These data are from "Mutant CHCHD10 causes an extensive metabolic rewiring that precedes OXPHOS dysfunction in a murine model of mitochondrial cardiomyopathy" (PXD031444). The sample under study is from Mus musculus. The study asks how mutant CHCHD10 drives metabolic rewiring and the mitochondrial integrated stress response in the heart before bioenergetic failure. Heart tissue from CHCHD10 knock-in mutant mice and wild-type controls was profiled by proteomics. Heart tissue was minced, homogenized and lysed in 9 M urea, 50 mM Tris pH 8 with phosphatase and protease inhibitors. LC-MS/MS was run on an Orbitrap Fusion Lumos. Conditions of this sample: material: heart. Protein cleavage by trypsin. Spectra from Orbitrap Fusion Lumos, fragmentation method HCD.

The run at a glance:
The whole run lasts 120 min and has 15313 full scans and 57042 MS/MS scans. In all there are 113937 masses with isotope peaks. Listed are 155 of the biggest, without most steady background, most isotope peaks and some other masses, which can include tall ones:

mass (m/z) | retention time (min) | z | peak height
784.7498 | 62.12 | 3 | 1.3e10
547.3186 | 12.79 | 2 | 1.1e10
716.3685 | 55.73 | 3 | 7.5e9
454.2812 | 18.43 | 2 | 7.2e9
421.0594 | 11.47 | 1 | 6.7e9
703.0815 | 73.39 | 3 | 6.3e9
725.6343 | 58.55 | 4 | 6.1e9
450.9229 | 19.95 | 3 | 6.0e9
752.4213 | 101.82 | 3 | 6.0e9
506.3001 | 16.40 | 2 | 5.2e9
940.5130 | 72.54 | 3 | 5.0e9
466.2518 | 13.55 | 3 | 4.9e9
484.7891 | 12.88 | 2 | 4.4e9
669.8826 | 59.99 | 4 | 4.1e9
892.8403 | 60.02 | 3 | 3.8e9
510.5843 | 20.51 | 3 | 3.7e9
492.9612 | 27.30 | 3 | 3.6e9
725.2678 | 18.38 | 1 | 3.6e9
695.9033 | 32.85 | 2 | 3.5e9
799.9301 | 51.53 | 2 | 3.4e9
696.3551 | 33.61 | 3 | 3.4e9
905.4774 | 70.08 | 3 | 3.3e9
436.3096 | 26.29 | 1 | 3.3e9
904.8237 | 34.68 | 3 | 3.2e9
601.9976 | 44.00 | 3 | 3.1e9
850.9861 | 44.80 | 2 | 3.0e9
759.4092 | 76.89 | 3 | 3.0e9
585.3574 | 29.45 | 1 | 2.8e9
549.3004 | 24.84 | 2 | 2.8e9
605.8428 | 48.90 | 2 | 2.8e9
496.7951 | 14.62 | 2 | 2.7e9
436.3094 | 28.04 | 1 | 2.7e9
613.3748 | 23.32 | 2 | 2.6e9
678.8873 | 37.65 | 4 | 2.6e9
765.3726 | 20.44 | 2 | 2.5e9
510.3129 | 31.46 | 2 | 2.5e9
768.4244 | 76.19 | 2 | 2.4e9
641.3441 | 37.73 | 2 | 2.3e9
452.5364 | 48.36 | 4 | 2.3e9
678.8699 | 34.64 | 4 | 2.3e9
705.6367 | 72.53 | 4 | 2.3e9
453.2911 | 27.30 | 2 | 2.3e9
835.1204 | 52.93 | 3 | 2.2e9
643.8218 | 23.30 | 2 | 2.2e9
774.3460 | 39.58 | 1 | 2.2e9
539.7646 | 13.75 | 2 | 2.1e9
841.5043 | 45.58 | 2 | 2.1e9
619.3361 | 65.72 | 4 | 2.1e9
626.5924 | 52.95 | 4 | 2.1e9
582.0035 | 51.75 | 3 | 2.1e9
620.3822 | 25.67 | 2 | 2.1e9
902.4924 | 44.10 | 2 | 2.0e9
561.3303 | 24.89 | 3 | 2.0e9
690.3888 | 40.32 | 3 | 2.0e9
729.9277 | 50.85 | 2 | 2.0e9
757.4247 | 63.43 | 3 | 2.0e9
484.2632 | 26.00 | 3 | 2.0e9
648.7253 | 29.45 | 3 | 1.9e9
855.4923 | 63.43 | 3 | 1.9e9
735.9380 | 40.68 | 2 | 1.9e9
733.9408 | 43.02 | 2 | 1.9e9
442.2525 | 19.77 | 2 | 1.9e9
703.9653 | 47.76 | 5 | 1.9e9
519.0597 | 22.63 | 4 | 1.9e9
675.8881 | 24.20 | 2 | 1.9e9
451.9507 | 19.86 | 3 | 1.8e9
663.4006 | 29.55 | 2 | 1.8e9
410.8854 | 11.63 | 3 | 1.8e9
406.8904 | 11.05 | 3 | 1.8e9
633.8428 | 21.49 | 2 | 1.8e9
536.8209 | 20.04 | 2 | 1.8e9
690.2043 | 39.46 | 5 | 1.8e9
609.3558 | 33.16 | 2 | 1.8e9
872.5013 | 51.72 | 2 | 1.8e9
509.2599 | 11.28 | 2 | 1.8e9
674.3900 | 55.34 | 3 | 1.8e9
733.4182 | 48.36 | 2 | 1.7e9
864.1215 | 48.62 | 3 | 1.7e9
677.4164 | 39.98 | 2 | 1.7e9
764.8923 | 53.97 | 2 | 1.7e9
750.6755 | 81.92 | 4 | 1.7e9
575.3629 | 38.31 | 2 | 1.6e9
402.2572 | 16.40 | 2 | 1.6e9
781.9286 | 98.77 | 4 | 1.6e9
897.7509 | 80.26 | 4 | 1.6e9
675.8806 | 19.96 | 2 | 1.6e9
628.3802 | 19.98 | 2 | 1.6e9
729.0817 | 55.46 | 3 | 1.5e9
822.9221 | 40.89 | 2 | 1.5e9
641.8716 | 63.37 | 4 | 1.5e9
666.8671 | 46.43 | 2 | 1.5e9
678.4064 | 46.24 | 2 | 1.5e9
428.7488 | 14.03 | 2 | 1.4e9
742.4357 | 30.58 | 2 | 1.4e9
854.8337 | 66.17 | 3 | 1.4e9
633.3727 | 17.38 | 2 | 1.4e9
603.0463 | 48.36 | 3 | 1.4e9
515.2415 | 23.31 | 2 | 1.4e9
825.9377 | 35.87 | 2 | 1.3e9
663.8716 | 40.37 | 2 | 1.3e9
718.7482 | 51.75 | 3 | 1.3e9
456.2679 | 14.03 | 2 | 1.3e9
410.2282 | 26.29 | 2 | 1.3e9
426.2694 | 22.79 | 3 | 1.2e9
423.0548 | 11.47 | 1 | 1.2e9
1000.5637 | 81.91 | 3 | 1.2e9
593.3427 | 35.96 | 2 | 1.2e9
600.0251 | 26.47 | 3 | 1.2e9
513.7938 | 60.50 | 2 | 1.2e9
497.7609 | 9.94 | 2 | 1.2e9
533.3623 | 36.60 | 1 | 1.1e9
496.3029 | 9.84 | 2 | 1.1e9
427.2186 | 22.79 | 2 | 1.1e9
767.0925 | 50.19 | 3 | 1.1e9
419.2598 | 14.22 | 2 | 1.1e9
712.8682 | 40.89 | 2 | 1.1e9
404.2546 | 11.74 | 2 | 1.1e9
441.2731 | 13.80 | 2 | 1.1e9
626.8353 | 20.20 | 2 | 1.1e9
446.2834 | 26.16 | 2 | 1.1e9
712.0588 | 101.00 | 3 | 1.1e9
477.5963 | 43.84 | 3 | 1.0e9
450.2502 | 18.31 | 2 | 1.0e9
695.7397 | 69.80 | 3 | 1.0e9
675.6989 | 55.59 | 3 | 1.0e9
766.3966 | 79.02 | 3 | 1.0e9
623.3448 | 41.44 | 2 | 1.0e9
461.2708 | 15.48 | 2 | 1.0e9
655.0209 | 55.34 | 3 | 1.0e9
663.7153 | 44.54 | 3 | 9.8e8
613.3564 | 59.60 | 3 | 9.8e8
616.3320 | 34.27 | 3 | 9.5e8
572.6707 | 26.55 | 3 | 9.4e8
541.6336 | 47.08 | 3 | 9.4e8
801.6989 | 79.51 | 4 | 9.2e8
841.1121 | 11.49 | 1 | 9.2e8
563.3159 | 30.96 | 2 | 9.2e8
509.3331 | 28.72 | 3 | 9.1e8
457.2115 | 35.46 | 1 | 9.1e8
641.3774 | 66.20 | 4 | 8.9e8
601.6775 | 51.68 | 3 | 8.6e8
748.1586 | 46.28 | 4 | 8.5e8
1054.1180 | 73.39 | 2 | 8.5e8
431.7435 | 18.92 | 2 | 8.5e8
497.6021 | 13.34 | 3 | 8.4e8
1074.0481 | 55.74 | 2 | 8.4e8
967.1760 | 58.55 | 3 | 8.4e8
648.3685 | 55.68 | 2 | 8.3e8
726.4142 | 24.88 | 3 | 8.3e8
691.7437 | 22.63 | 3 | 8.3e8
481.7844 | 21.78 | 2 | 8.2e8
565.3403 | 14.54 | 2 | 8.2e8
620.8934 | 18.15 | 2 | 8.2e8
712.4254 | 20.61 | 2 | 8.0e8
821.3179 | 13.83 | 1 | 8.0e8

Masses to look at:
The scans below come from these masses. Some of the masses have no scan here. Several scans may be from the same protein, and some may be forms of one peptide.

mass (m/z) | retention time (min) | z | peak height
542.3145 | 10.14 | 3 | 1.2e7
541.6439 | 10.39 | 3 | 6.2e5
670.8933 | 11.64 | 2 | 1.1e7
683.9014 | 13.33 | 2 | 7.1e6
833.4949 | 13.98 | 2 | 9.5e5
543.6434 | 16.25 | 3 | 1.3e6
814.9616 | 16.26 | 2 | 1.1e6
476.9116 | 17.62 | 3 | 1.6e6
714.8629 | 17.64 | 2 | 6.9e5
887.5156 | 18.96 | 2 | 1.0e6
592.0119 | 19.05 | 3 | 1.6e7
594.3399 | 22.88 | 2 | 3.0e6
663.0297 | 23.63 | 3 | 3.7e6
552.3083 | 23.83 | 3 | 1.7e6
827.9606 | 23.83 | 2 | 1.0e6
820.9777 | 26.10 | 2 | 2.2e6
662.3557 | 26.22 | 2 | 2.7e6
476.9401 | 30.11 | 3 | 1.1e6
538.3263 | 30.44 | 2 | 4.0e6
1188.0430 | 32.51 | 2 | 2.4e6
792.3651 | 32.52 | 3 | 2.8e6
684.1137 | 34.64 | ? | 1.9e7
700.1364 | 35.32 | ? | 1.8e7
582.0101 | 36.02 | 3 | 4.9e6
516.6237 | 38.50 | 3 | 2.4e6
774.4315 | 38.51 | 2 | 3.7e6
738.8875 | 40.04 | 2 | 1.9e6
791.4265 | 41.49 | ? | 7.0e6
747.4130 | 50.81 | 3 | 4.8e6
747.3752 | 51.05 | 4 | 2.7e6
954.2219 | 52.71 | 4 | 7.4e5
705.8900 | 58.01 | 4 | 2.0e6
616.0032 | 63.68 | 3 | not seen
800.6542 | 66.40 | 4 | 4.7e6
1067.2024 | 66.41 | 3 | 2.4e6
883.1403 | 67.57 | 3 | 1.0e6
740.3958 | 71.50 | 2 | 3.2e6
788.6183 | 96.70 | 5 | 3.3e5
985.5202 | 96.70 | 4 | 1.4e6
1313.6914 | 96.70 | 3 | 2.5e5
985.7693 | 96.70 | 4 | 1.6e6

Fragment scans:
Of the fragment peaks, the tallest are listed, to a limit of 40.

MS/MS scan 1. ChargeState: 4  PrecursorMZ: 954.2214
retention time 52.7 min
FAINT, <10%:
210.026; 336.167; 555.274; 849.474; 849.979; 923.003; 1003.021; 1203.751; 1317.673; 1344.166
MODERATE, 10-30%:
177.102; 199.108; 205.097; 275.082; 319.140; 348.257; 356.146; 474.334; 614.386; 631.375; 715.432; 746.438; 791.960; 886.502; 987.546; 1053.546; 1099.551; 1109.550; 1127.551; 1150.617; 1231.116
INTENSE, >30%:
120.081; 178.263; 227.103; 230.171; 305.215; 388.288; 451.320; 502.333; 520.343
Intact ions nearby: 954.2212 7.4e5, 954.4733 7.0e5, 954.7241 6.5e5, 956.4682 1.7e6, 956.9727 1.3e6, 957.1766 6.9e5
Peak assignments: 120.081 immonium F, 177.102 a_2, 199.108 PE-CO internal, 205.097 b_2, 227.103 PE internal, 275.082 NC(+57.02) internal, 305.215 intact tag, 319.140 b_3, 356.146 EPE internal, 451.320 y_1, 502.333 SK(+304.21)-H2O internal, 520.343 SK(+304.21) internal, 555.274 b_7-H2O++, 614.386 y_2, 715.432 y_3, 746.438 ESK(+304.21)P internal, 791.960 y_8++, 849.474 y_9++, 849.979 y_9++ iso1, 886.502 y_5, 923.003 y_10++, 987.546 y_6, 1003.021 y_11++, 1053.546 y_12++, 1099.551 a_7, 1109.550 b_7-H2O, 1127.551 b_7, 1150.617 y_7, 1231.116 y_15++, 1344.166 y_17++
Proposed sequence: GFNC(+57.02)ESK(+304.21)PEPEETC(+57.02)FDK(+304.21)YTGNTYK(+304.21), confident, 99%
Protein: Fibronectin (Fn1, P11276)

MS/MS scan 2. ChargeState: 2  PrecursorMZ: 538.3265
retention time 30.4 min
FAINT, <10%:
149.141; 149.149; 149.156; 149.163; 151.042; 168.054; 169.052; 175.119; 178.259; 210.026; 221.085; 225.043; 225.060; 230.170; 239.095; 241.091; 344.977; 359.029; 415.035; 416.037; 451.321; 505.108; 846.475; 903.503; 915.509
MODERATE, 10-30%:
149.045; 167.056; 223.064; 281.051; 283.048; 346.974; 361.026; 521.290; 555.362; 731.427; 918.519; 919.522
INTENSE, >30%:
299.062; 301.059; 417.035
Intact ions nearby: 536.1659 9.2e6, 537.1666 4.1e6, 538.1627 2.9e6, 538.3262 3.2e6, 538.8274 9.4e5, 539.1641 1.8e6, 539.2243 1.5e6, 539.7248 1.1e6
Peak assignments: 175.119 y_1, 521.290 b_2, 555.362 y_5, 731.427 b_4
Proposed sequence: (+304.21)-SEPLIGR, fairly confident, 90%
Protein: Fibronectin (Fn1, P11276)

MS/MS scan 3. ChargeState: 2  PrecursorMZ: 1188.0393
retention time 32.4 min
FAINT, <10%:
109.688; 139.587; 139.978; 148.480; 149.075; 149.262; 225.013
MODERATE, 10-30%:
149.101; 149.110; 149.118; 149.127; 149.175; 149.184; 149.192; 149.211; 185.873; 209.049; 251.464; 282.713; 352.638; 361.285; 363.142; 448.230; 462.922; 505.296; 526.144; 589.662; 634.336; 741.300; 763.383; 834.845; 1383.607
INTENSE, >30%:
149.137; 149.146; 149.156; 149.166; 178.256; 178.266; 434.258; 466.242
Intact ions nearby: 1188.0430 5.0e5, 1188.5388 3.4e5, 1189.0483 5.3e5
Peak assignments: 434.258 b_1, 448.230 y_3-H2O, 466.242 y_3, 505.296 b_2, 634.336 b_3, 741.300 y_5, 763.383 b_4, 1383.607 y_11
Proposed sequence: (+304.21)-EAEETQNSLQAEC(+57.02)DQYR, fairly confident, 90%
Protein: Ribosome-binding protein 1 (Rrbp1, Q99PL5)

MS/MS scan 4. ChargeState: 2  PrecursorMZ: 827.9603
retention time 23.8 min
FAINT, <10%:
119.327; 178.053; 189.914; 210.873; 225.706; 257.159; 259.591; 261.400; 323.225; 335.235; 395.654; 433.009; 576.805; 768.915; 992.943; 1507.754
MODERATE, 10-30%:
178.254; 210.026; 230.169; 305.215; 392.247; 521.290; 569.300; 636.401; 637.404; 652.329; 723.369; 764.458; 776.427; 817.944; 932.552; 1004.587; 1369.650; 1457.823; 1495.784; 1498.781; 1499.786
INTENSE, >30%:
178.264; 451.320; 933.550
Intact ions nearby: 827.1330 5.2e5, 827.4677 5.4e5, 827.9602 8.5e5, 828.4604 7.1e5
Peak assignments: 305.215 intact tag, 392.247 b_1, 451.320 y_1, 521.290 b_2, 636.401 y_3, 652.329 b_3, 723.369 b_4, 764.458 y_4, 932.552 y_6
Proposed sequence: (+304.21)-SEMAPAQGQK(+304.21), confident, 99%
Protein: Ribosome-binding protein 1 (Rrbp1, Q99PL5)

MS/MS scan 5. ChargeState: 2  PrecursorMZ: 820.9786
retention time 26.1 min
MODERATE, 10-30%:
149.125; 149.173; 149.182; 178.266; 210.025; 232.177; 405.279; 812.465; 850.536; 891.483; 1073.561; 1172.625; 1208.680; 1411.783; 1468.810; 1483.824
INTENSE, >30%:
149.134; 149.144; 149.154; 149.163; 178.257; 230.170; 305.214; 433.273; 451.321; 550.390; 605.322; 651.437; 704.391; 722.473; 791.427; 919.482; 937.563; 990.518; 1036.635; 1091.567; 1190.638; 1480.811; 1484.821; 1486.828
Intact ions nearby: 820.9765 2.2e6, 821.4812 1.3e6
Peak assignments: 305.214 intact tag, 405.279 a_1, 433.273 b_1, 451.321 y_1, 550.390 y_2, 605.322 b_3, 651.437 y_3, 704.391 b_4, 722.473 y_4, 791.427 b_5, 812.465 precursor-NH3++, 850.536 y_5, 891.483 a_6, 919.482 b_6, 937.563 y_6, 990.518 b_7, 1036.635 y_7, 1073.561 b_8-H2O, 1091.567 b_8, 1172.625 b_9-H2O, 1190.638 b_9, 1208.680 y_9
Proposed sequence: (+304.21)-QGDVSQATVK(+304.21), confident, 99%
Protein: FYVE and coiled-coil domain-containing protein 1 (Fyco1, Q8VDC1)

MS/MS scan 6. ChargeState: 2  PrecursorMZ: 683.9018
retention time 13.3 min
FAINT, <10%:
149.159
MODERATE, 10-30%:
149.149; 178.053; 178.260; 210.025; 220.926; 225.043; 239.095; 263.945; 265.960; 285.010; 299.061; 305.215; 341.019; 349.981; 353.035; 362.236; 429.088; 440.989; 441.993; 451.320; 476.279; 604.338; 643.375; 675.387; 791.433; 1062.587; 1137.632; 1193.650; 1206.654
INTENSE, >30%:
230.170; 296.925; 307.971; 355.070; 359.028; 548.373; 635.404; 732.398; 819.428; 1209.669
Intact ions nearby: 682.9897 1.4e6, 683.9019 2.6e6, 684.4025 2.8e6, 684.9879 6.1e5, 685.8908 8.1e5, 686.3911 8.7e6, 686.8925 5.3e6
Peak assignments: 305.215 intact tag, 362.236 b_1, 451.320 y_1, 476.279 b_2, 548.373 y_2, 604.338 b_3, 635.404 y_3, 675.387 precursor-NH3++, 732.398 b_4, 791.433 a_5, 819.428 b_5
Proposed sequence: (+304.21)-GNQQSPK(+304.21), confident, 99%
Protein: Fibronectin (Fn1, P11276)

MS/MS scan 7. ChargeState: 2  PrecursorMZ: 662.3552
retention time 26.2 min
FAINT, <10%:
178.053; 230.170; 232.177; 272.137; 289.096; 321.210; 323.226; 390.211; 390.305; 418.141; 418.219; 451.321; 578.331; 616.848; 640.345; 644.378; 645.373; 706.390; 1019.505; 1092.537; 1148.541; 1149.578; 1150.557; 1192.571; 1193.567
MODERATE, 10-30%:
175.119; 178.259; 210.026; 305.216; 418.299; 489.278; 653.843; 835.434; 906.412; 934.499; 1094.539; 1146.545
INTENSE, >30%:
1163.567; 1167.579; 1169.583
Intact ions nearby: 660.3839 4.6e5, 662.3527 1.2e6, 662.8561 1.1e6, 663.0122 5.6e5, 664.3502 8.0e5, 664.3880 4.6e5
Peak assignments: 175.119 y_1, 272.137 y_2-NH3, 305.216 intact tag, 390.211 y_3, 390.305 a_1, 418.141 C(+57.02)QE internal, 418.299 b_1, 489.278 y_4, 578.331 b_2, 653.843 precursor-NH3++, 706.390 b_3, 835.434 b_4, 906.412 y_7, 934.499 b_5
Proposed sequence: (+304.21)-LC(+57.02)QEVTNR, confident, 99%
Protein: FYVE and coiled-coil domain-containing protein 1 (Fyco1, Q8VDC1)

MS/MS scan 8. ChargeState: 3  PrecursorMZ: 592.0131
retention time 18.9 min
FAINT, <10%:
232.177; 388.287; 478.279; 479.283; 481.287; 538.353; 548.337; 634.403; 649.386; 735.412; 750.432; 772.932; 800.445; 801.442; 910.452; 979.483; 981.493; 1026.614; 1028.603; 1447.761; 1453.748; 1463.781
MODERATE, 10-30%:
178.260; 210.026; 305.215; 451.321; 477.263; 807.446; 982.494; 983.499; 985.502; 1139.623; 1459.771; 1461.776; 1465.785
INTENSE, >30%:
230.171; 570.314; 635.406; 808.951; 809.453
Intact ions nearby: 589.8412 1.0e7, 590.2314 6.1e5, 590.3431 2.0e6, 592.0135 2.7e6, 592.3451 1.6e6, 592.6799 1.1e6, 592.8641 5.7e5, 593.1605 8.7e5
Peak assignments: 305.215 intact tag, 451.321 y_1, 477.263 b_2, 538.353 y_2, 570.314 b_5++, 635.406 y_3, 649.386 y_6++, 750.432 y_4, 1139.623 b_5
Proposed sequence: (+304.21)-GDDK(+304.21)DPSK(+304.21), confident, 99%
Protein: Cytochrome b5 type B (Cyb5b, Q9CQX2)

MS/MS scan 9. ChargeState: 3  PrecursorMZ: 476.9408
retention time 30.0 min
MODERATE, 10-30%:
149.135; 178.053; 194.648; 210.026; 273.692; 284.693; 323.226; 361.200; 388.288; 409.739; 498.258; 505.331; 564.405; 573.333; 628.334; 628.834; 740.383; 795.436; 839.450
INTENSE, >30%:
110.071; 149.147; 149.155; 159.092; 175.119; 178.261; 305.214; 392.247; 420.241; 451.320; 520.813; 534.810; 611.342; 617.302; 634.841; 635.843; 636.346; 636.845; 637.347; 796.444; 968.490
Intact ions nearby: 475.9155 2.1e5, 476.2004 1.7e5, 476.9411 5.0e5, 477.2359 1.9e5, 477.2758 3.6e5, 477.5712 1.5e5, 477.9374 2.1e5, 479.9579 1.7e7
Peak assignments: 110.071 immonium H, 159.092 immonium W, 175.119 y_1, 305.214 intact tag, 361.200 y_2, 409.739 b_4++, 498.258 y_3, 534.810 b_6++, 573.333 b_2-NH3, 611.342 y_4, 740.383 y_5, 839.450 y_6, 968.490 y_7
Proposed sequence: (+304.21)-REVELHWR, confident, 99%
Protein: MAP kinase-activated protein kinase 2 (Mapkapk2, P49138)

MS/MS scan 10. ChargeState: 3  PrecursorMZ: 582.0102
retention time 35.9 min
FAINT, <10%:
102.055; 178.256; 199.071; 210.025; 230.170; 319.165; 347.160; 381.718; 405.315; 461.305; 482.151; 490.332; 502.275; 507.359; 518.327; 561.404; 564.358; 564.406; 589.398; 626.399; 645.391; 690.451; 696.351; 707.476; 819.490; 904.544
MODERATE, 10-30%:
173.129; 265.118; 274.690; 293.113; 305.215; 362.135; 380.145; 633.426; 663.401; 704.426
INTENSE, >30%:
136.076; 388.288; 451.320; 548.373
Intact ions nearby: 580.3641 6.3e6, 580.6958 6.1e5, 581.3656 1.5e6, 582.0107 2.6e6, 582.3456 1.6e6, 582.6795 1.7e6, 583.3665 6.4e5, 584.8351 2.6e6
Peak assignments: 102.055 immonium E, 136.076 immonium Y, 265.118 a_2, 274.690 y_2++, 293.113 b_2, 305.215 intact tag, 362.135 b_3-H2O, 380.145 b_3, 451.320 y_1, 490.332 K(+304.21)G internal, 548.373 y_2, 589.398 K(+304.21)GV internal, 626.399 y_6++, 633.426 SLK(+304.21) internal, 645.391 y_3-H2O, 663.401 y_3, 690.451 SLK(+304.21)G internal, 704.426 K(+304.21)GVD internal, 819.490 y_5
Proposed sequence: YESLK(+304.21)GVDPK(+304.21), confident, 99%
Protein: Large ribosomal subunit protein eL29 (Rpl29, P47915)

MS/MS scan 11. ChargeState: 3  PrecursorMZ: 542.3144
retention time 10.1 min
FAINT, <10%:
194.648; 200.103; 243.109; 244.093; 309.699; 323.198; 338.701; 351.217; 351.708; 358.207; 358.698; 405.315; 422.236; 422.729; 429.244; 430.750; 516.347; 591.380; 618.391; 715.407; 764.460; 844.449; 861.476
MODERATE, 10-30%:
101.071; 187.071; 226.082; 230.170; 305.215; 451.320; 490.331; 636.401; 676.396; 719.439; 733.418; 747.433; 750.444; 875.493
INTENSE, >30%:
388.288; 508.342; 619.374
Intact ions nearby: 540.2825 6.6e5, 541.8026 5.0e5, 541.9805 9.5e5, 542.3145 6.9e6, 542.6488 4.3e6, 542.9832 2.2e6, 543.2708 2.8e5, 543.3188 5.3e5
Peak assignments: 101.071 immonium Q, 187.071 GE internal, 200.103 AQ internal, 226.082 GEG-H2O internal, 243.109 QN internal, 244.093 GEG internal, 305.215 intact tag, 338.701 b_4++, 405.315 a_1, 429.244 b_6-H2O++, 451.320 y_1, 490.331 b_2, 508.342 y_2, 591.380 a_3, 618.391 y_3-H2O, 619.374 b_3, 636.401 y_3, 676.396 b_4, 719.439 a_5, 733.418 y_4-NH3, 747.433 b_5, 750.444 y_4, 861.476 y_5-NH3, 875.493 b_6
Proposed sequence: K(+304.21)GEGAQNQGK(+304.21), fairly confident, 95%
Protein: Ribosome-binding protein 1 (Rrbp1, Q99PL5)

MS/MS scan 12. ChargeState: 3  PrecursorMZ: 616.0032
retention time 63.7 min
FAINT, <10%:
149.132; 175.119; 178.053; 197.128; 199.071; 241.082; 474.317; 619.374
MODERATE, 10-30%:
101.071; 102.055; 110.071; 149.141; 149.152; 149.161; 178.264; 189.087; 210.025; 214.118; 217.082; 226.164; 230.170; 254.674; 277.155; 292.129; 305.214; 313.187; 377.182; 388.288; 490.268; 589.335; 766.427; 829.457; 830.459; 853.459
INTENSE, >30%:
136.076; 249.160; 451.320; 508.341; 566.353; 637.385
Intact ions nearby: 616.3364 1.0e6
Peak assignments: 101.071 immonium Q, 102.055 immonium E, 136.076 immonium Y, 189.087 SE-CO internal, 199.071 SE-H2O internal, 214.118 VN internal, 217.082 SE internal, 226.164 y_1++, 249.160 a_2, 254.674 y_2++, 277.155 b_2, 292.129 YQ internal, 305.214 intact tag, 313.187 VNV internal, 377.182 NVY internal, 451.320 y_1, 490.268 b_4, 508.341 y_2, 589.335 b_5, 619.374 y_3-H2O, 637.385 y_3, 766.427 y_4, 853.459 y_5
Proposed sequence: YIVNVYQISEEGK(+304.21), confident, 99%
Protein: Fibronectin (Fn1, P11276)

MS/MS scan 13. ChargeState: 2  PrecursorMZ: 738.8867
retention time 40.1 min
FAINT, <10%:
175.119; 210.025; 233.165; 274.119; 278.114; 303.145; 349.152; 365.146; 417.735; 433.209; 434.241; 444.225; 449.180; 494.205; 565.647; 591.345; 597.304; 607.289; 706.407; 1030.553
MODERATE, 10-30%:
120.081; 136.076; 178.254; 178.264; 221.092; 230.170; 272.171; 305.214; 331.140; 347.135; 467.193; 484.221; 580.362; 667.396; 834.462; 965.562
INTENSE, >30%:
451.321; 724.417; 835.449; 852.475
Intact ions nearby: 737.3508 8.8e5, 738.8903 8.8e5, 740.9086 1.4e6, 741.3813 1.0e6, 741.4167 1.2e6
Peak assignments: 120.081 immonium F, 136.076 immonium Y, 221.092 b_2, 278.114 b_3, 305.214 intact tag, 347.135 b_4-H2O, 349.152 GGSF internal, 365.146 b_4, 417.735 y_5-H2O++, 451.321 y_1, 494.205 b_5-H2O, 580.362 y_2, 607.289 b_6-H2O, 667.396 y_3, 706.407 y_4-H2O, 724.417 y_4, 834.462 y_5-H2O, 835.449 y_5-NH3, 852.475 y_5, 965.562 y_6
Proposed sequence: YGGSFLQGSEK(+304.21), confident, 99%
Protein: Complement component C6 (C6, E9Q6D8)

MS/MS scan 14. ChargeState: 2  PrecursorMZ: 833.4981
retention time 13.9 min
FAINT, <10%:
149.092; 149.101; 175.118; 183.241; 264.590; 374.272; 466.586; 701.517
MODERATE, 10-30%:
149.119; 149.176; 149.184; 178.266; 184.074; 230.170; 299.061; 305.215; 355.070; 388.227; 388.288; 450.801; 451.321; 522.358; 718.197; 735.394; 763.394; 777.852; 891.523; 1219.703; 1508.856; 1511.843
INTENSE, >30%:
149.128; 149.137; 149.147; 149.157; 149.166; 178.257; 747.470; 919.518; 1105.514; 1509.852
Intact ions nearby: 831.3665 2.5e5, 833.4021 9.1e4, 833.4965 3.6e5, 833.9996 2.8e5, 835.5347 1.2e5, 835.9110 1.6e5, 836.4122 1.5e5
Peak assignments: no ion series assigned
Proposed sequence: unknown

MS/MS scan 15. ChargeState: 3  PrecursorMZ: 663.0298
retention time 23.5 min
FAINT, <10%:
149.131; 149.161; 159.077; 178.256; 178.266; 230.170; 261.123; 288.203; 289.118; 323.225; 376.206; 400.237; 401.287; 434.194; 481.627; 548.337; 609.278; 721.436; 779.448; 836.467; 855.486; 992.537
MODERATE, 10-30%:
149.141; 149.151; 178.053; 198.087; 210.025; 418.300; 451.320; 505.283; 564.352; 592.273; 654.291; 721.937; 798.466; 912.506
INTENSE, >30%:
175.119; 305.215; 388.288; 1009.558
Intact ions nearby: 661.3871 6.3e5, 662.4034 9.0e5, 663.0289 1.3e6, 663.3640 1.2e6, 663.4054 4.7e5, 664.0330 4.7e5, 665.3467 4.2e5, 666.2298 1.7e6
Peak assignments: 159.077 b_2, 175.119 y_1, 198.087 b_3-H2O, 288.203 y_2, 305.215 intact tag, 401.287 y_3, 505.283 y_9++, 548.337 DK(+304.21) internal, 564.352 y_4, 609.278 PGGPHY internal, 721.436 y_10++, 721.937 y_10++ iso1, 798.466 y_6, 855.486 y_7, 912.506 y_8, 992.537 y_9-NH3, 1009.558 y_9
Proposed sequence: ASGTNDK(+304.21)PGGPHYILR, confident, 99%
Protein: Delta-1-pyrroline-5-carboxylate dehydrogenase, mitochondrial (Aldh4a1, Q8CHT0)

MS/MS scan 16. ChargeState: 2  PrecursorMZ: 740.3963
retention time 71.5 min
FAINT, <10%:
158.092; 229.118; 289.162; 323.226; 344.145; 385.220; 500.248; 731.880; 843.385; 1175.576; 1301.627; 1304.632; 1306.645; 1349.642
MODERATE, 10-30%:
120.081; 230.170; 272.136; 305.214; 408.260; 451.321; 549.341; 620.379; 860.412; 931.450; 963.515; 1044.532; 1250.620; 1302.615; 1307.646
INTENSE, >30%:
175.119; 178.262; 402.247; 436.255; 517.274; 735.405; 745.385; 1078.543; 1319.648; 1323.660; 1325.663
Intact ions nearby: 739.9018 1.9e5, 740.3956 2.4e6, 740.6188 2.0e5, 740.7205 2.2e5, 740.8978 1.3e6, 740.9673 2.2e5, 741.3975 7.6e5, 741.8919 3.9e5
Peak assignments: 158.092 y_1-NH3, 175.119 y_1, 229.118 DL internal, 272.136 y_2-NH3, 289.162 y_2, 305.214 intact tag, 344.145 DLD internal, 385.220 y_3-NH3, 402.247 y_3, 408.260 a_1, 436.255 b_1, 500.248 y_4-NH3, 517.274 y_4, 549.341 b_2, 620.379 b_3, 731.880 precursor-NH3++, 735.405 b_4, 745.385 y_6, 843.385 y_7-NH3, 860.412 y_7, 931.450 y_8, 963.515 b_6, 1044.532 y_9, 1078.543 b_7
Proposed sequence: (+304.21)-MLADLDDLNR, confident, 99%
Protein: FYVE and coiled-coil domain-containing protein 1 (Fyco1, Q8VDC1)

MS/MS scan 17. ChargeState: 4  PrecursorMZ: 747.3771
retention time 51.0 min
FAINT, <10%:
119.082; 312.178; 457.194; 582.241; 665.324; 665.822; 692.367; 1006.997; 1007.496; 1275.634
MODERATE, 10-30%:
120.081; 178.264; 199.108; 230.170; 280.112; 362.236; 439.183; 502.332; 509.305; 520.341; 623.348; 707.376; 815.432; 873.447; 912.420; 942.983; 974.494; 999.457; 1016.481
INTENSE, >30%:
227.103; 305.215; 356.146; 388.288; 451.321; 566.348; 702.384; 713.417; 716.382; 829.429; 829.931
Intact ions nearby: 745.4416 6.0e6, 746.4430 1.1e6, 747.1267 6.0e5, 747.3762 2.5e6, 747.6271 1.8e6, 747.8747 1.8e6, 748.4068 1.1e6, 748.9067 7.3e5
Peak assignments: 120.081 immonium F, 199.108 PE-CO internal, 227.103 PE internal, 305.215 intact tag, 356.146 EPE internal, 362.236 b_1, 451.321 y_1, 457.194 PEET internal, 502.332 SK(+304.21)-H2O internal, 509.305 b_2, 520.341 SK(+304.21) internal, 566.348 y_2, 582.241 PEPEE internal, 623.348 b_3, 665.324 y_8++, 665.822 y_8++ iso1, 707.376 b_7-H2O++, 713.417 y_3, 716.382 b_7++, 829.429 b_9++, 829.931 b_9++ iso1, 873.447 y_4, 912.420 b_5, 974.494 y_5, 999.457 b_6, 1006.997 b_12++, 1007.496 b_12++ iso1
Proposed sequence: (+304.21)-GFNC(+57.02)ESK(+304.21)PEPEETC(+57.02)FDK(+304.21), confident, 99%
Protein: Fibronectin (Fn1, P11276)

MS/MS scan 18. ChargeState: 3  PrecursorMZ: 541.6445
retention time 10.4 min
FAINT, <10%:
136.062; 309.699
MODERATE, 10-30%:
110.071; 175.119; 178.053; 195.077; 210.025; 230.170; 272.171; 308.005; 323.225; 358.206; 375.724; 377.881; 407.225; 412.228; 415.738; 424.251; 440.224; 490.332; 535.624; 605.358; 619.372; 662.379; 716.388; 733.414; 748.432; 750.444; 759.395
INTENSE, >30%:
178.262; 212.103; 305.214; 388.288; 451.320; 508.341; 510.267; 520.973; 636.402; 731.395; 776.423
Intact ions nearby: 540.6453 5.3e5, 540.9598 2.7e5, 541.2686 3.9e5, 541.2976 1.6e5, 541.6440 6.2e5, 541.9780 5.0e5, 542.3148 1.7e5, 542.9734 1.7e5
Peak assignments: 212.103 NP internal, 305.214 intact tag, 375.724 y_4++, 415.738 y_5-NH3++, 424.251 y_5++, 451.320 y_1, 490.332 b_2, 508.341 y_2, 605.358 b_3, 619.372 y_3-NH3, 636.402 y_3, 662.379 b_4, 733.414 y_4-NH3, 748.432 a_5, 750.444 y_4, 759.395 b_5-NH3, 776.423 b_5
Proposed sequence: K(+304.21)GDGNPNQGK(+304.21), fairly confident, 85%; alternatively (+304.21)-KGDGNPNQGK(+304.21), doubtful, 10%
Protein: Ribosome-binding protein 1 (Rrbp1, Q99PL5)

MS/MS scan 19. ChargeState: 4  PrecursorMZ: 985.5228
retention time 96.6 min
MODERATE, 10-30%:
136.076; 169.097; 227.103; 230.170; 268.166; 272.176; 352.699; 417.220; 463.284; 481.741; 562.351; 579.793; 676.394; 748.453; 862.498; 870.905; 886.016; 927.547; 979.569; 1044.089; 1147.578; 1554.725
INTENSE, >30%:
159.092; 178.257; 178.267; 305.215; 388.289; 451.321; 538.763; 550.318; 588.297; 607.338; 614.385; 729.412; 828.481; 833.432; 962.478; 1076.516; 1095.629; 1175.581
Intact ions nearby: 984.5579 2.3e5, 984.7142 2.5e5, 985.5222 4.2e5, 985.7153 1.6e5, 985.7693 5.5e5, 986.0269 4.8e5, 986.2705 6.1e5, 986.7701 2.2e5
Peak assignments: 136.076 immonium Y, 159.092 immonium W, 169.097 PA internal, 227.103 PE internal, 268.166 PAV internal, 305.215 intact tag, 451.321 y_1, 463.284 b_2, 550.318 b_3, 562.351 K(+304.21)E internal, 607.338 b_4, 614.385 y_2, 676.394 K(+304.21)EN internal, 729.412 y_3, 748.453 ESVK(+304.21) internal, 828.481 y_4, 833.432 b_6, 886.016 y_10++, 927.547 y_5, 962.478 b_7, 1076.516 b_8, 1095.629 y_7, 1175.581 b_9, 1554.725 b_12
Proposed sequence: (+304.21)-GTSGPEENVYSEWLESVK(+304.21)ENPAVVDYK(+304.21), confident, 99%
Protein: Complement component C6 (C6, E9Q6D8)

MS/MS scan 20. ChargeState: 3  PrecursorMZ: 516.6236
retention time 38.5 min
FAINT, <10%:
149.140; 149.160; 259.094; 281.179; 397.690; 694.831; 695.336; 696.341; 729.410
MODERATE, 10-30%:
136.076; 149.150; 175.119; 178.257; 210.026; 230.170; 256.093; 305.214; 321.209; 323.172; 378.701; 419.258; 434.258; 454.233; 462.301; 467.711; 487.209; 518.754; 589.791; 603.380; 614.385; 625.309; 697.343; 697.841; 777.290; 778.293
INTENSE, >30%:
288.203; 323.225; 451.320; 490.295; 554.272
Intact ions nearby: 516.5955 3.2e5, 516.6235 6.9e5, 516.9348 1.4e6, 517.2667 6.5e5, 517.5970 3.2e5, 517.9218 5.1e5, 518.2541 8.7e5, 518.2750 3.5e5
Peak assignments: 136.076 immonium Y, 305.214 intact tag, 419.258 b_1, 451.320 y_1, 462.301 a_2, 490.295 b_2, 603.380 b_3, 614.385 y_2, 729.410 y_3
Proposed sequence: (+304.21)-NAITDDYK(+304.21), confident, 99%
Protein: MAP kinase-activated protein kinase 2 (Mapkapk2, P49138)

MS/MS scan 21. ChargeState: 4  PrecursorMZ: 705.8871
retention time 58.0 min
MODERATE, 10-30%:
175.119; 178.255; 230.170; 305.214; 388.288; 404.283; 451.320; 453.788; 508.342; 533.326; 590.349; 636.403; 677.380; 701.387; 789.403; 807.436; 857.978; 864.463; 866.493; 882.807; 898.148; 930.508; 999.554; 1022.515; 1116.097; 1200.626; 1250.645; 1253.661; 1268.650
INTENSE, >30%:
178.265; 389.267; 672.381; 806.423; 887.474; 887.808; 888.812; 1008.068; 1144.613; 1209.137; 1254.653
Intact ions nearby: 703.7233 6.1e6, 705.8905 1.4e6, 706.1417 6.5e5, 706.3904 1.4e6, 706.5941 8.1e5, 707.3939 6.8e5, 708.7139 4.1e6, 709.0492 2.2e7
Peak assignments: 175.119 y_1, 305.214 intact tag, 389.267 y_4++, 404.283 b_1, 453.788 y_5++, 533.326 b_2, 590.349 b_3, 672.381 y_14+++, 677.380 b_4, 701.387 precursor-H2O++++, 806.423 b_5, 857.978 y_11-NH3++, 866.493 y_11++, 882.807 b_18+++, 999.554 y_14-NH3++, 1008.068 y_14++, 1022.515 b_15++, 1116.097 y_16++, 1144.613 y_17++, 1200.626 y_18-NH3++, 1209.137 y_18++
Proposed sequence: (+304.21)-VEGSEPSVTYYRLEEVAK(+304.21)R, fairly confident, 90%
Protein: Cytochrome b5 type B (Cyb5b, Q9CQX2)

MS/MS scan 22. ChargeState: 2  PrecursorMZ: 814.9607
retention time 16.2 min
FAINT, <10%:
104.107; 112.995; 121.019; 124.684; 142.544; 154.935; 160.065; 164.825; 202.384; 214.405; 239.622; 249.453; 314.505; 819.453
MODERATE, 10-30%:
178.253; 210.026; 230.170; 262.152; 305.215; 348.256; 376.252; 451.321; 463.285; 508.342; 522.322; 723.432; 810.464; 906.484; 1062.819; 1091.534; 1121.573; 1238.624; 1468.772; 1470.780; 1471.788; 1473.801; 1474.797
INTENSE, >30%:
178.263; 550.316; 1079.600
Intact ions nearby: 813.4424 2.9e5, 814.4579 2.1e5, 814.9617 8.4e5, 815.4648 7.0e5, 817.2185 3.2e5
Peak assignments: 305.215 intact tag, 348.256 a_1, 376.252 b_1, 451.321 y_1, 463.285 b_2, 508.342 y_2, 522.322 a_3, 550.316 b_3, 723.432 y_4, 810.464 y_5, 819.453 b_6, 906.484 b_7, 1079.600 y_8, 1121.573 b_9
Proposed sequence: (+304.21)-ASSPATSSQGK(+304.21), confident, 99%
Protein: Ribosome-binding protein 1 (Rrbp1, Q99PL5)

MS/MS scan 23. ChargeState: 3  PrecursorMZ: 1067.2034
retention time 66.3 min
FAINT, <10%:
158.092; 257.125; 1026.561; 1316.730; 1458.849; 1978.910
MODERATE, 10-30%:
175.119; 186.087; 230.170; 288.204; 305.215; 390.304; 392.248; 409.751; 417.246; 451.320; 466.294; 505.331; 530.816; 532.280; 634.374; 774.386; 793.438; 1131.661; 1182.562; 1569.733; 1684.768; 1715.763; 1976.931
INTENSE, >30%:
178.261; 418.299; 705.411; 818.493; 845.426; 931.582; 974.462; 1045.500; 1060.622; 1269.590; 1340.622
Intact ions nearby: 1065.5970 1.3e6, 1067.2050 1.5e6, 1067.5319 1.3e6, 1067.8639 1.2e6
Peak assignments: 158.092 y_1-NH3, 175.119 y_1, 186.087 GQ internal, 257.125 QQ internal, 305.215 intact tag, 392.248 b_1, 505.331 b_2, 532.280 y_4, 634.374 b_3, 705.411 b_4, 774.386 y_6, 818.493 b_5, 845.426 y_7, 931.582 b_6, 974.462 y_8, 1045.500 y_9, 1060.622 b_7, 1131.661 b_8, 1182.562 y_10, 1269.590 y_11, 1316.730 b_10, 1340.622 y_12, 1569.733 y_14, 1684.768 y_15
Proposed sequence: (+304.21)-SIEALLEAGQAQDTQASHAEANQQQTR, confident, 99%
Protein: Ribosome-binding protein 1 (Rrbp1, Q99PL5)

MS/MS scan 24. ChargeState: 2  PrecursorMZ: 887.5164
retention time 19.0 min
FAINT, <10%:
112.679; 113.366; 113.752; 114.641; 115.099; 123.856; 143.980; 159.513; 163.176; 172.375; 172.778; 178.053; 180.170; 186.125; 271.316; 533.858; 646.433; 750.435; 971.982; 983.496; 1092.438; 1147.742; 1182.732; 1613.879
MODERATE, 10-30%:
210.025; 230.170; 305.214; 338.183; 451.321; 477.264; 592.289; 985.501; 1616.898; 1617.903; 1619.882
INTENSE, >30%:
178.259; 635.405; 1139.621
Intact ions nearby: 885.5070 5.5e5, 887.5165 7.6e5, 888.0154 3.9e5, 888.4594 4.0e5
The same neutral mass as scan 8, in a different charge state and at about the same time. Recurring here: that scan's b_2, b_5, y_1, y_3 and y_4.
Peak assignments: 305.214 intact tag, 451.321 y_1, 477.264 b_2, 592.289 b_3, 635.405 y_3, 750.435 y_4, 1139.621 b_5, 1182.732 y_5
Proposed sequence: (+304.21)-GDDK(+304.21)DPSK(+304.21), confident, 99%
Protein: Cytochrome b5 type B (Cyb5b, Q9CQX2)

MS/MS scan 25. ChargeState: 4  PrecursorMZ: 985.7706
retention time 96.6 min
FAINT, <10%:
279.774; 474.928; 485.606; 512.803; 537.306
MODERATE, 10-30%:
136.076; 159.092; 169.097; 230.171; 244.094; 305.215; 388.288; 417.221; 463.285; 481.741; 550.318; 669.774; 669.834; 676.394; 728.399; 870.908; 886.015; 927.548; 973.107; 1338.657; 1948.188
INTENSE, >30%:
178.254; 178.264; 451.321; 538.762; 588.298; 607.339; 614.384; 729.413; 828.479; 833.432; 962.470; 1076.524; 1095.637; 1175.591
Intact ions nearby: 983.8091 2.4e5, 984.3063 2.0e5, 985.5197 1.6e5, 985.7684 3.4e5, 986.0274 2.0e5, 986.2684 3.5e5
Peak assignments: 136.076 immonium Y, 159.092 immonium W, 169.097 PA internal, 244.094 EN internal, 305.215 intact tag, 451.321 y_1, 463.285 b_2, 550.318 b_3, 607.339 b_4, 614.384 y_2, 676.394 K(+304.21)EN internal, 729.413 y_3, 828.479 y_4, 833.432 b_6, 886.015 y_10++, 927.548 y_5, 962.470 b_7, 1076.524 b_8, 1095.637 y_7, 1175.591 b_9, 1338.657 b_10
Proposed sequence: (+304.21)-GTSGPEENVYSEWLESVK(+304.21)ENPAVVDYK(+304.21) isolated at M+1, confident, 99%
Protein: Complement component C6 (C6, E9Q6D8)

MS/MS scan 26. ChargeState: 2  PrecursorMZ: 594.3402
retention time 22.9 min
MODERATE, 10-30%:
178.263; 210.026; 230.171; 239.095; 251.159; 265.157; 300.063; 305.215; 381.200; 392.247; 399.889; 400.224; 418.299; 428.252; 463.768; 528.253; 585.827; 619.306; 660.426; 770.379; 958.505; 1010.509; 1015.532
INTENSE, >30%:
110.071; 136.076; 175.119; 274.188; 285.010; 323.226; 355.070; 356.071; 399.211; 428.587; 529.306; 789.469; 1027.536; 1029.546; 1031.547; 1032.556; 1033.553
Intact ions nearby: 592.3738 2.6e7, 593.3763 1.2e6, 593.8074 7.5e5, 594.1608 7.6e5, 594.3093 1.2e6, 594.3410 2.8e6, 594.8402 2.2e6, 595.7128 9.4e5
Peak assignments: 110.071 immonium H, 175.119 y_1, 305.215 intact tag, 381.200 y_3-H2O, 399.211 y_3, 418.299 b_1, 463.768 b_5++, 528.253 y_4, 585.827 precursor-NH3++, 660.426 b_3, 770.379 y_6, 789.469 b_4
Proposed sequence: (+304.21)-LLEEHSR, fairly confident, 95%
Protein: Delta-1-pyrroline-5-carboxylate dehydrogenase, mitochondrial (Aldh4a1, Q8CHT0) (or a close relative)

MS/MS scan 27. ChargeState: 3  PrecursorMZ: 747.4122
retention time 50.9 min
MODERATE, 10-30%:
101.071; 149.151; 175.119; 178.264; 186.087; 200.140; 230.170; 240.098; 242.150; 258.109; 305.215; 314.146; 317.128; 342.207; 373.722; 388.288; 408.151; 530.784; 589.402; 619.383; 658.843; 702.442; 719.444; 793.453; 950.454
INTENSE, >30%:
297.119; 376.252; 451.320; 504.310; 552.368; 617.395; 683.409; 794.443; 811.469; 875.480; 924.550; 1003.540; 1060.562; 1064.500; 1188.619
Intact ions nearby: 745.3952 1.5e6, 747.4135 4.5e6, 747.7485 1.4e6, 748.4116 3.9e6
Peak assignments: 101.071 immonium Q, 186.087 QG internal, 240.098 EQ-H2O internal, 242.150 QL internal, 258.109 EQ internal, 305.215 intact tag, 314.146 QGQ internal, 342.207 y_3++, 376.252 b_1, 451.320 y_1, 504.310 b_2, 552.368 y_2, 589.402 a_3, 617.395 b_3, 683.409 y_3, 793.453 y_4-H2O, 794.443 y_4-NH3, 811.469 y_4, 875.480 b_5, 924.550 y_5, 1003.540 b_6, 1060.562 b_7, 1188.619 b_8
Proposed sequence: (+304.21)-AQLEEQGQQLQMTK(+304.21), confident, 99%
Protein: FYVE and coiled-coil domain-containing protein 1 (Fyco1, Q8VDC1)

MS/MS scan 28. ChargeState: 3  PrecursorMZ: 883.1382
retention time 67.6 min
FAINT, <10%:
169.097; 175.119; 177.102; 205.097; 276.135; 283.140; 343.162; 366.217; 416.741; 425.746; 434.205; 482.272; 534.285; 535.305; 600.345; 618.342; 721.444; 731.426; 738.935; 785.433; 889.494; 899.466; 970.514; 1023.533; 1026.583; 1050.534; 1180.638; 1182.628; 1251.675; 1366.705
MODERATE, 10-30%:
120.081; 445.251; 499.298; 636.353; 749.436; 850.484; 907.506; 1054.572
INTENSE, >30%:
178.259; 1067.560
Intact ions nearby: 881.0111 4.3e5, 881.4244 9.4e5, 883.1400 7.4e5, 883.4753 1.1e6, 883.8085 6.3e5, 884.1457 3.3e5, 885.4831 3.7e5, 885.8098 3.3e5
Peak assignments: 120.081 immonium F, 169.097 PA internal, 175.119 y_1, 177.102 GF-CO internal, 205.097 GF internal, 276.135 FQ internal, 283.140 PAN internal, 343.162 QVD internal, 434.205 TGFQ internal, 482.272 y_4-NH3, 499.298 y_4, 534.285 y_10++, 535.305 b_2, 600.345 y_5, 618.342 b_3-H2O, 636.353 b_3, 721.444 a_4, 731.426 b_4-H2O, 749.436 b_4, 785.433 y_7, 850.484 b_5, 889.494 b_6-H2O, 899.466 y_8, 907.506 b_6, 970.514 y_9, 1026.583 a_7, 1050.534 y_10-NH3, 1054.572 b_7, 1067.560 y_10, 1180.638 y_11, 1182.628 b_8, 1251.675 y_12, 1366.705 y_13
Proposed sequence: (+304.21)-TETITGFQVDAIPANGQTPVQR, confident, 99%
Protein: Fibronectin (Fn1, P11276)

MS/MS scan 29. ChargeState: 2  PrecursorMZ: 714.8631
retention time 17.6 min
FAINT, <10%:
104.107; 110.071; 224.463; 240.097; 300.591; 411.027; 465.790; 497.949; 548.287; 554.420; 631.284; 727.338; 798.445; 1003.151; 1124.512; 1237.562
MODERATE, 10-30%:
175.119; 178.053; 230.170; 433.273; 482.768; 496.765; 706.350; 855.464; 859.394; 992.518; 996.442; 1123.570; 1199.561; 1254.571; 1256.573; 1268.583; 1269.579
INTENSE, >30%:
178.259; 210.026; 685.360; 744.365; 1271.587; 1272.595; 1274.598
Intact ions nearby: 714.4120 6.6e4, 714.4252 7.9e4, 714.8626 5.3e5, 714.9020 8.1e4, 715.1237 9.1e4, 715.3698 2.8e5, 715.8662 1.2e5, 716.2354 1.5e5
Peak assignments: 110.071 immonium H, 175.119 y_1, 433.273 b_1, 496.765 b_6++, 631.284 y_5, 685.360 b_3, 706.350 precursor-NH3++, 727.338 y_6-NH3, 744.365 y_6, 798.445 b_4, 855.464 b_5, 859.394 y_7, 992.518 b_6, 996.442 y_8, 1123.570 b_7, 1237.562 b_8-NH3
Proposed sequence: (+304.21)-QHDLGHMMR, confident, 99%
Protein: Fibronectin (Fn1, P11276)

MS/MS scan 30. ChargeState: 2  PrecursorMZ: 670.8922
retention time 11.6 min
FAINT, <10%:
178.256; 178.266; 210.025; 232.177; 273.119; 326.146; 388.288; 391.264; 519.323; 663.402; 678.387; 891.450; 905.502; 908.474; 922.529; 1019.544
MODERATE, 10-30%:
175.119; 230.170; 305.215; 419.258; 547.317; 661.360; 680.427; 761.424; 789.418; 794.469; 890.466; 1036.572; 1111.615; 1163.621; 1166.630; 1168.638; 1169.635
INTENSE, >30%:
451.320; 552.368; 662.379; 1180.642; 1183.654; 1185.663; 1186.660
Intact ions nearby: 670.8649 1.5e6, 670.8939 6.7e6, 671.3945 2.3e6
Peak assignments: 305.215 intact tag, 391.264 a_2, 419.258 b_2, 451.320 y_1, 519.323 a_3, 547.317 b_3, 552.368 y_2, 661.360 b_4, 662.379 precursor-NH3++, 663.402 y_3-NH3, 680.427 y_3, 761.424 a_5, 789.418 b_5, 794.469 y_4, 890.466 b_6, 905.502 y_5-NH3, 922.529 y_5
Proposed sequence: (+304.21)-GGQNQTK(+304.21), confident, 99%
Protein: Ribosome-binding protein 1 (Rrbp1, Q99PL5)

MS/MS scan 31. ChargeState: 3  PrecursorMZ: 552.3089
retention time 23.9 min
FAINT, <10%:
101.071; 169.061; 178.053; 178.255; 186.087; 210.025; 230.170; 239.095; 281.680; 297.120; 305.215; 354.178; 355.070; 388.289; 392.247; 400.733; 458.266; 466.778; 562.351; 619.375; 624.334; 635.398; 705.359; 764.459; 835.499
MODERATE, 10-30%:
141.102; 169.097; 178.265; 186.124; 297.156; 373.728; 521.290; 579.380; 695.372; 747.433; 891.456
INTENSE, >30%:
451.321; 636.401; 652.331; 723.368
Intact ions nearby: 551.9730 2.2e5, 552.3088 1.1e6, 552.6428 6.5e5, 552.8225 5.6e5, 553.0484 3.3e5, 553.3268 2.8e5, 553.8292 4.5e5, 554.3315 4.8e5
The same neutral mass as scan 4, in a different charge state and at about the same time. Shared peaks include that scan's b_1, b_2, b_3, b_4, y_1, y_3 and y_4.
Peak assignments: 101.071 immonium Q, 141.102 AP-CO internal, 169.097 AP internal, 186.087 QG internal, 281.680 y_2-NH3++, 297.156 PAQ internal, 305.215 intact tag, 354.178 PAQG internal, 392.247 b_1, 451.321 y_1, 458.266 y_6-NH3++, 466.778 y_6++, 521.290 b_2, 562.351 y_2-NH3, 579.380 y_2, 619.375 y_3-NH3, 624.334 a_3, 636.401 y_3, 652.331 b_3, 695.372 a_4, 705.359 b_4-H2O, 723.368 b_4, 747.433 y_4-NH3, 764.459 y_4, 835.499 y_5, 891.456 b_6
Proposed sequence: (+304.21)-SEMAPAQGQK(+304.21), confident, 99%
Protein: Ribosome-binding protein 1 (Rrbp1, Q99PL5)

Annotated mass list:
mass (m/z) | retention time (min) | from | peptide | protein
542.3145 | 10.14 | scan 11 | K(+304.21)GEGAQNQGK(+304.21) | Rrbp1
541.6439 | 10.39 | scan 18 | K(+304.21)GDGNPNQGK(+304.21) (site uncertain) | Rrbp1
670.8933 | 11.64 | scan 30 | (+304.21)-GGQNQTK(+304.21) | Rrbp1
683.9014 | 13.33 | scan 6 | (+304.21)-GNQQSPK(+304.21) | Fn1
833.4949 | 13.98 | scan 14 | no label | -
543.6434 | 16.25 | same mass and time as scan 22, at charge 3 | (+304.21)-ASSPATSSQGK(+304.21) | Rrbp1
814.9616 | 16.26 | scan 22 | (+304.21)-ASSPATSSQGK(+304.21) | Rrbp1
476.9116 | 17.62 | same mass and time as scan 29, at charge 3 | (+304.21)-QHDLGHMMR | Fn1
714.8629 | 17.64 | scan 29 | (+304.21)-QHDLGHMMR | Fn1
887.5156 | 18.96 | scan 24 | (+304.21)-GDDK(+304.21)DPSK(+304.21) | Cyb5b
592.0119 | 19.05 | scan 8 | (+304.21)-GDDK(+304.21)DPSK(+304.21) | Cyb5b
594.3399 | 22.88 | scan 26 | (+304.21)-LLEEHSR | Aldh4a1 (or a close relative)
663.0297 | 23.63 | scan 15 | ASGTNDK(+304.21)PGGPHYILR | Aldh4a1
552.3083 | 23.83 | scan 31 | (+304.21)-SEMAPAQGQK(+304.21) | Rrbp1
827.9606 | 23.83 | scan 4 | (+304.21)-SEMAPAQGQK(+304.21) | Rrbp1
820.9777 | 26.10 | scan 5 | (+304.21)-QGDVSQATVK(+304.21) | Fyco1
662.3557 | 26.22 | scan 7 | (+304.21)-LC(+57.02)QEVTNR | Fyco1
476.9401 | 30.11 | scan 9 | (+304.21)-REVELHWR | Mapkapk2
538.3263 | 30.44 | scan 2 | (+304.21)-SEPLIGR | Fn1
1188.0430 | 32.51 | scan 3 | (+304.21)-EAEETQNSLQAEC(+57.02)DQYR | Rrbp1
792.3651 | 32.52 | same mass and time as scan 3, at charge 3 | (+304.21)-EAEETQNSLQAEC(+57.02)DQYR | Rrbp1
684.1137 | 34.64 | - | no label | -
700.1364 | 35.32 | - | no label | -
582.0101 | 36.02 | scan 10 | YESLK(+304.21)GVDPK(+304.21) | Rpl29
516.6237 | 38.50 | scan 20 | (+304.21)-NAITDDYK(+304.21) | Mapkapk2
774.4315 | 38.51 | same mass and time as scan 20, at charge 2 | (+304.21)-NAITDDYK(+304.21) | Mapkapk2
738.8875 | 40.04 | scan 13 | YGGSFLQGSEK(+304.21) | C6
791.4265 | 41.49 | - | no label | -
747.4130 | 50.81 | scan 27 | (+304.21)-AQLEEQGQQLQMTK(+304.21) | Fyco1
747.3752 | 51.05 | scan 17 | (+304.21)-GFNC(+57.02)ESK(+304.21)PEPEETC(+57.02)FDK(+304.21) | Fn1
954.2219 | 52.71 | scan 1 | GFNC(+57.02)ESK(+304.21)PEPEETC(+57.02)FDK(+304.21)YTGNTYK(+304.21) | Fn1
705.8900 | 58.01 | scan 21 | (+304.21)-VEGSEPSVTYYRLEEVAK(+304.21)R | Cyb5b
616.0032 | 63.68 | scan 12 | YIVNVYQISEEGK(+304.21) | Fn1
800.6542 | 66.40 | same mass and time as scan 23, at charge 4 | (+304.21)-SIEALLEAGQAQDTQASHAEANQQQTR | Rrbp1
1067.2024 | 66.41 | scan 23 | (+304.21)-SIEALLEAGQAQDTQASHAEANQQQTR | Rrbp1
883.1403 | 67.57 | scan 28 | (+304.21)-TETITGFQVDAIPANGQTPVQR | Fn1
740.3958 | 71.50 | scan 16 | (+304.21)-MLADLDDLNR | Fyco1
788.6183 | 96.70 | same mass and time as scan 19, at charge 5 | (+304.21)-GTSGPEENVYSEWLESVK(+304.21)ENPAVVDYK(+304.21) | C6
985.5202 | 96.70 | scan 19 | (+304.21)-GTSGPEENVYSEWLESVK(+304.21)ENPAVVDYK(+304.21) | C6
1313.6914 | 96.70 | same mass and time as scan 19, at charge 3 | (+304.21)-GTSGPEENVYSEWLESVK(+304.21)ENPAVVDYK(+304.21) | C6
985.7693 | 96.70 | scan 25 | (+304.21)-GTSGPEENVYSEWLESVK(+304.21)ENPAVVDYK(+304.21) isolated at M+1 | C6

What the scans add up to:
- Scans 1, 2, 6, 12, 17, 28 and 29: 7 peptides of Fibronectin (Fn1, P11276). These scans cover residues 85-108, 487-495, 785-797, 1070-1076, 1928-1949 and 2072-2078 of its 2477 residues.
- Scans 3, 4, 11, 18, 22, 23, 30 and 31: 7 peptides of Ribosome-binding protein 1 (Rrbp1, Q99PL5). These scans cover residues 189-199, 210-219, 404-410, 722-731, 803-812, 1162-1188 and 1315-1331 of its 1605 residues.
- Scans 5, 7, 16 and 27: 4 peptides of FYVE and coiled-coil domain-containing protein 1 (Fyco1, Q8VDC1). These scans cover residues 301-310, 989-1002, 1068-1075 and 1082-1091 of its 1437 residues.
- Scans 8, 21 and 24: 2 peptides of Cytochrome b5 type B (Cyb5b, Q9CQX2). These scans cover residues 13-31 and 104-111 of its 146 residues.
- Scans 9 and 20: 2 peptides of MAP kinase-activated protein kinase 2 (Mapkapk2, P49138). These scans cover residues 43-50 and 89-96 of its 386 residues.
- Scans 13, 19 and 25: 2 peptides of Complement component C6 (C6, E9Q6D8). These scans cover residues 429-439 and 460-486 of its 934 residues.
- Scans 15 and 26: 2 peptides of Delta-1-pyrroline-5-carboxylate dehydrogenase, mitochondrial (Aldh4a1, Q8CHT0). These scans cover residues 367-373 and 524-539 of its 562 residues. 1 of the peptides could also come from a close relative.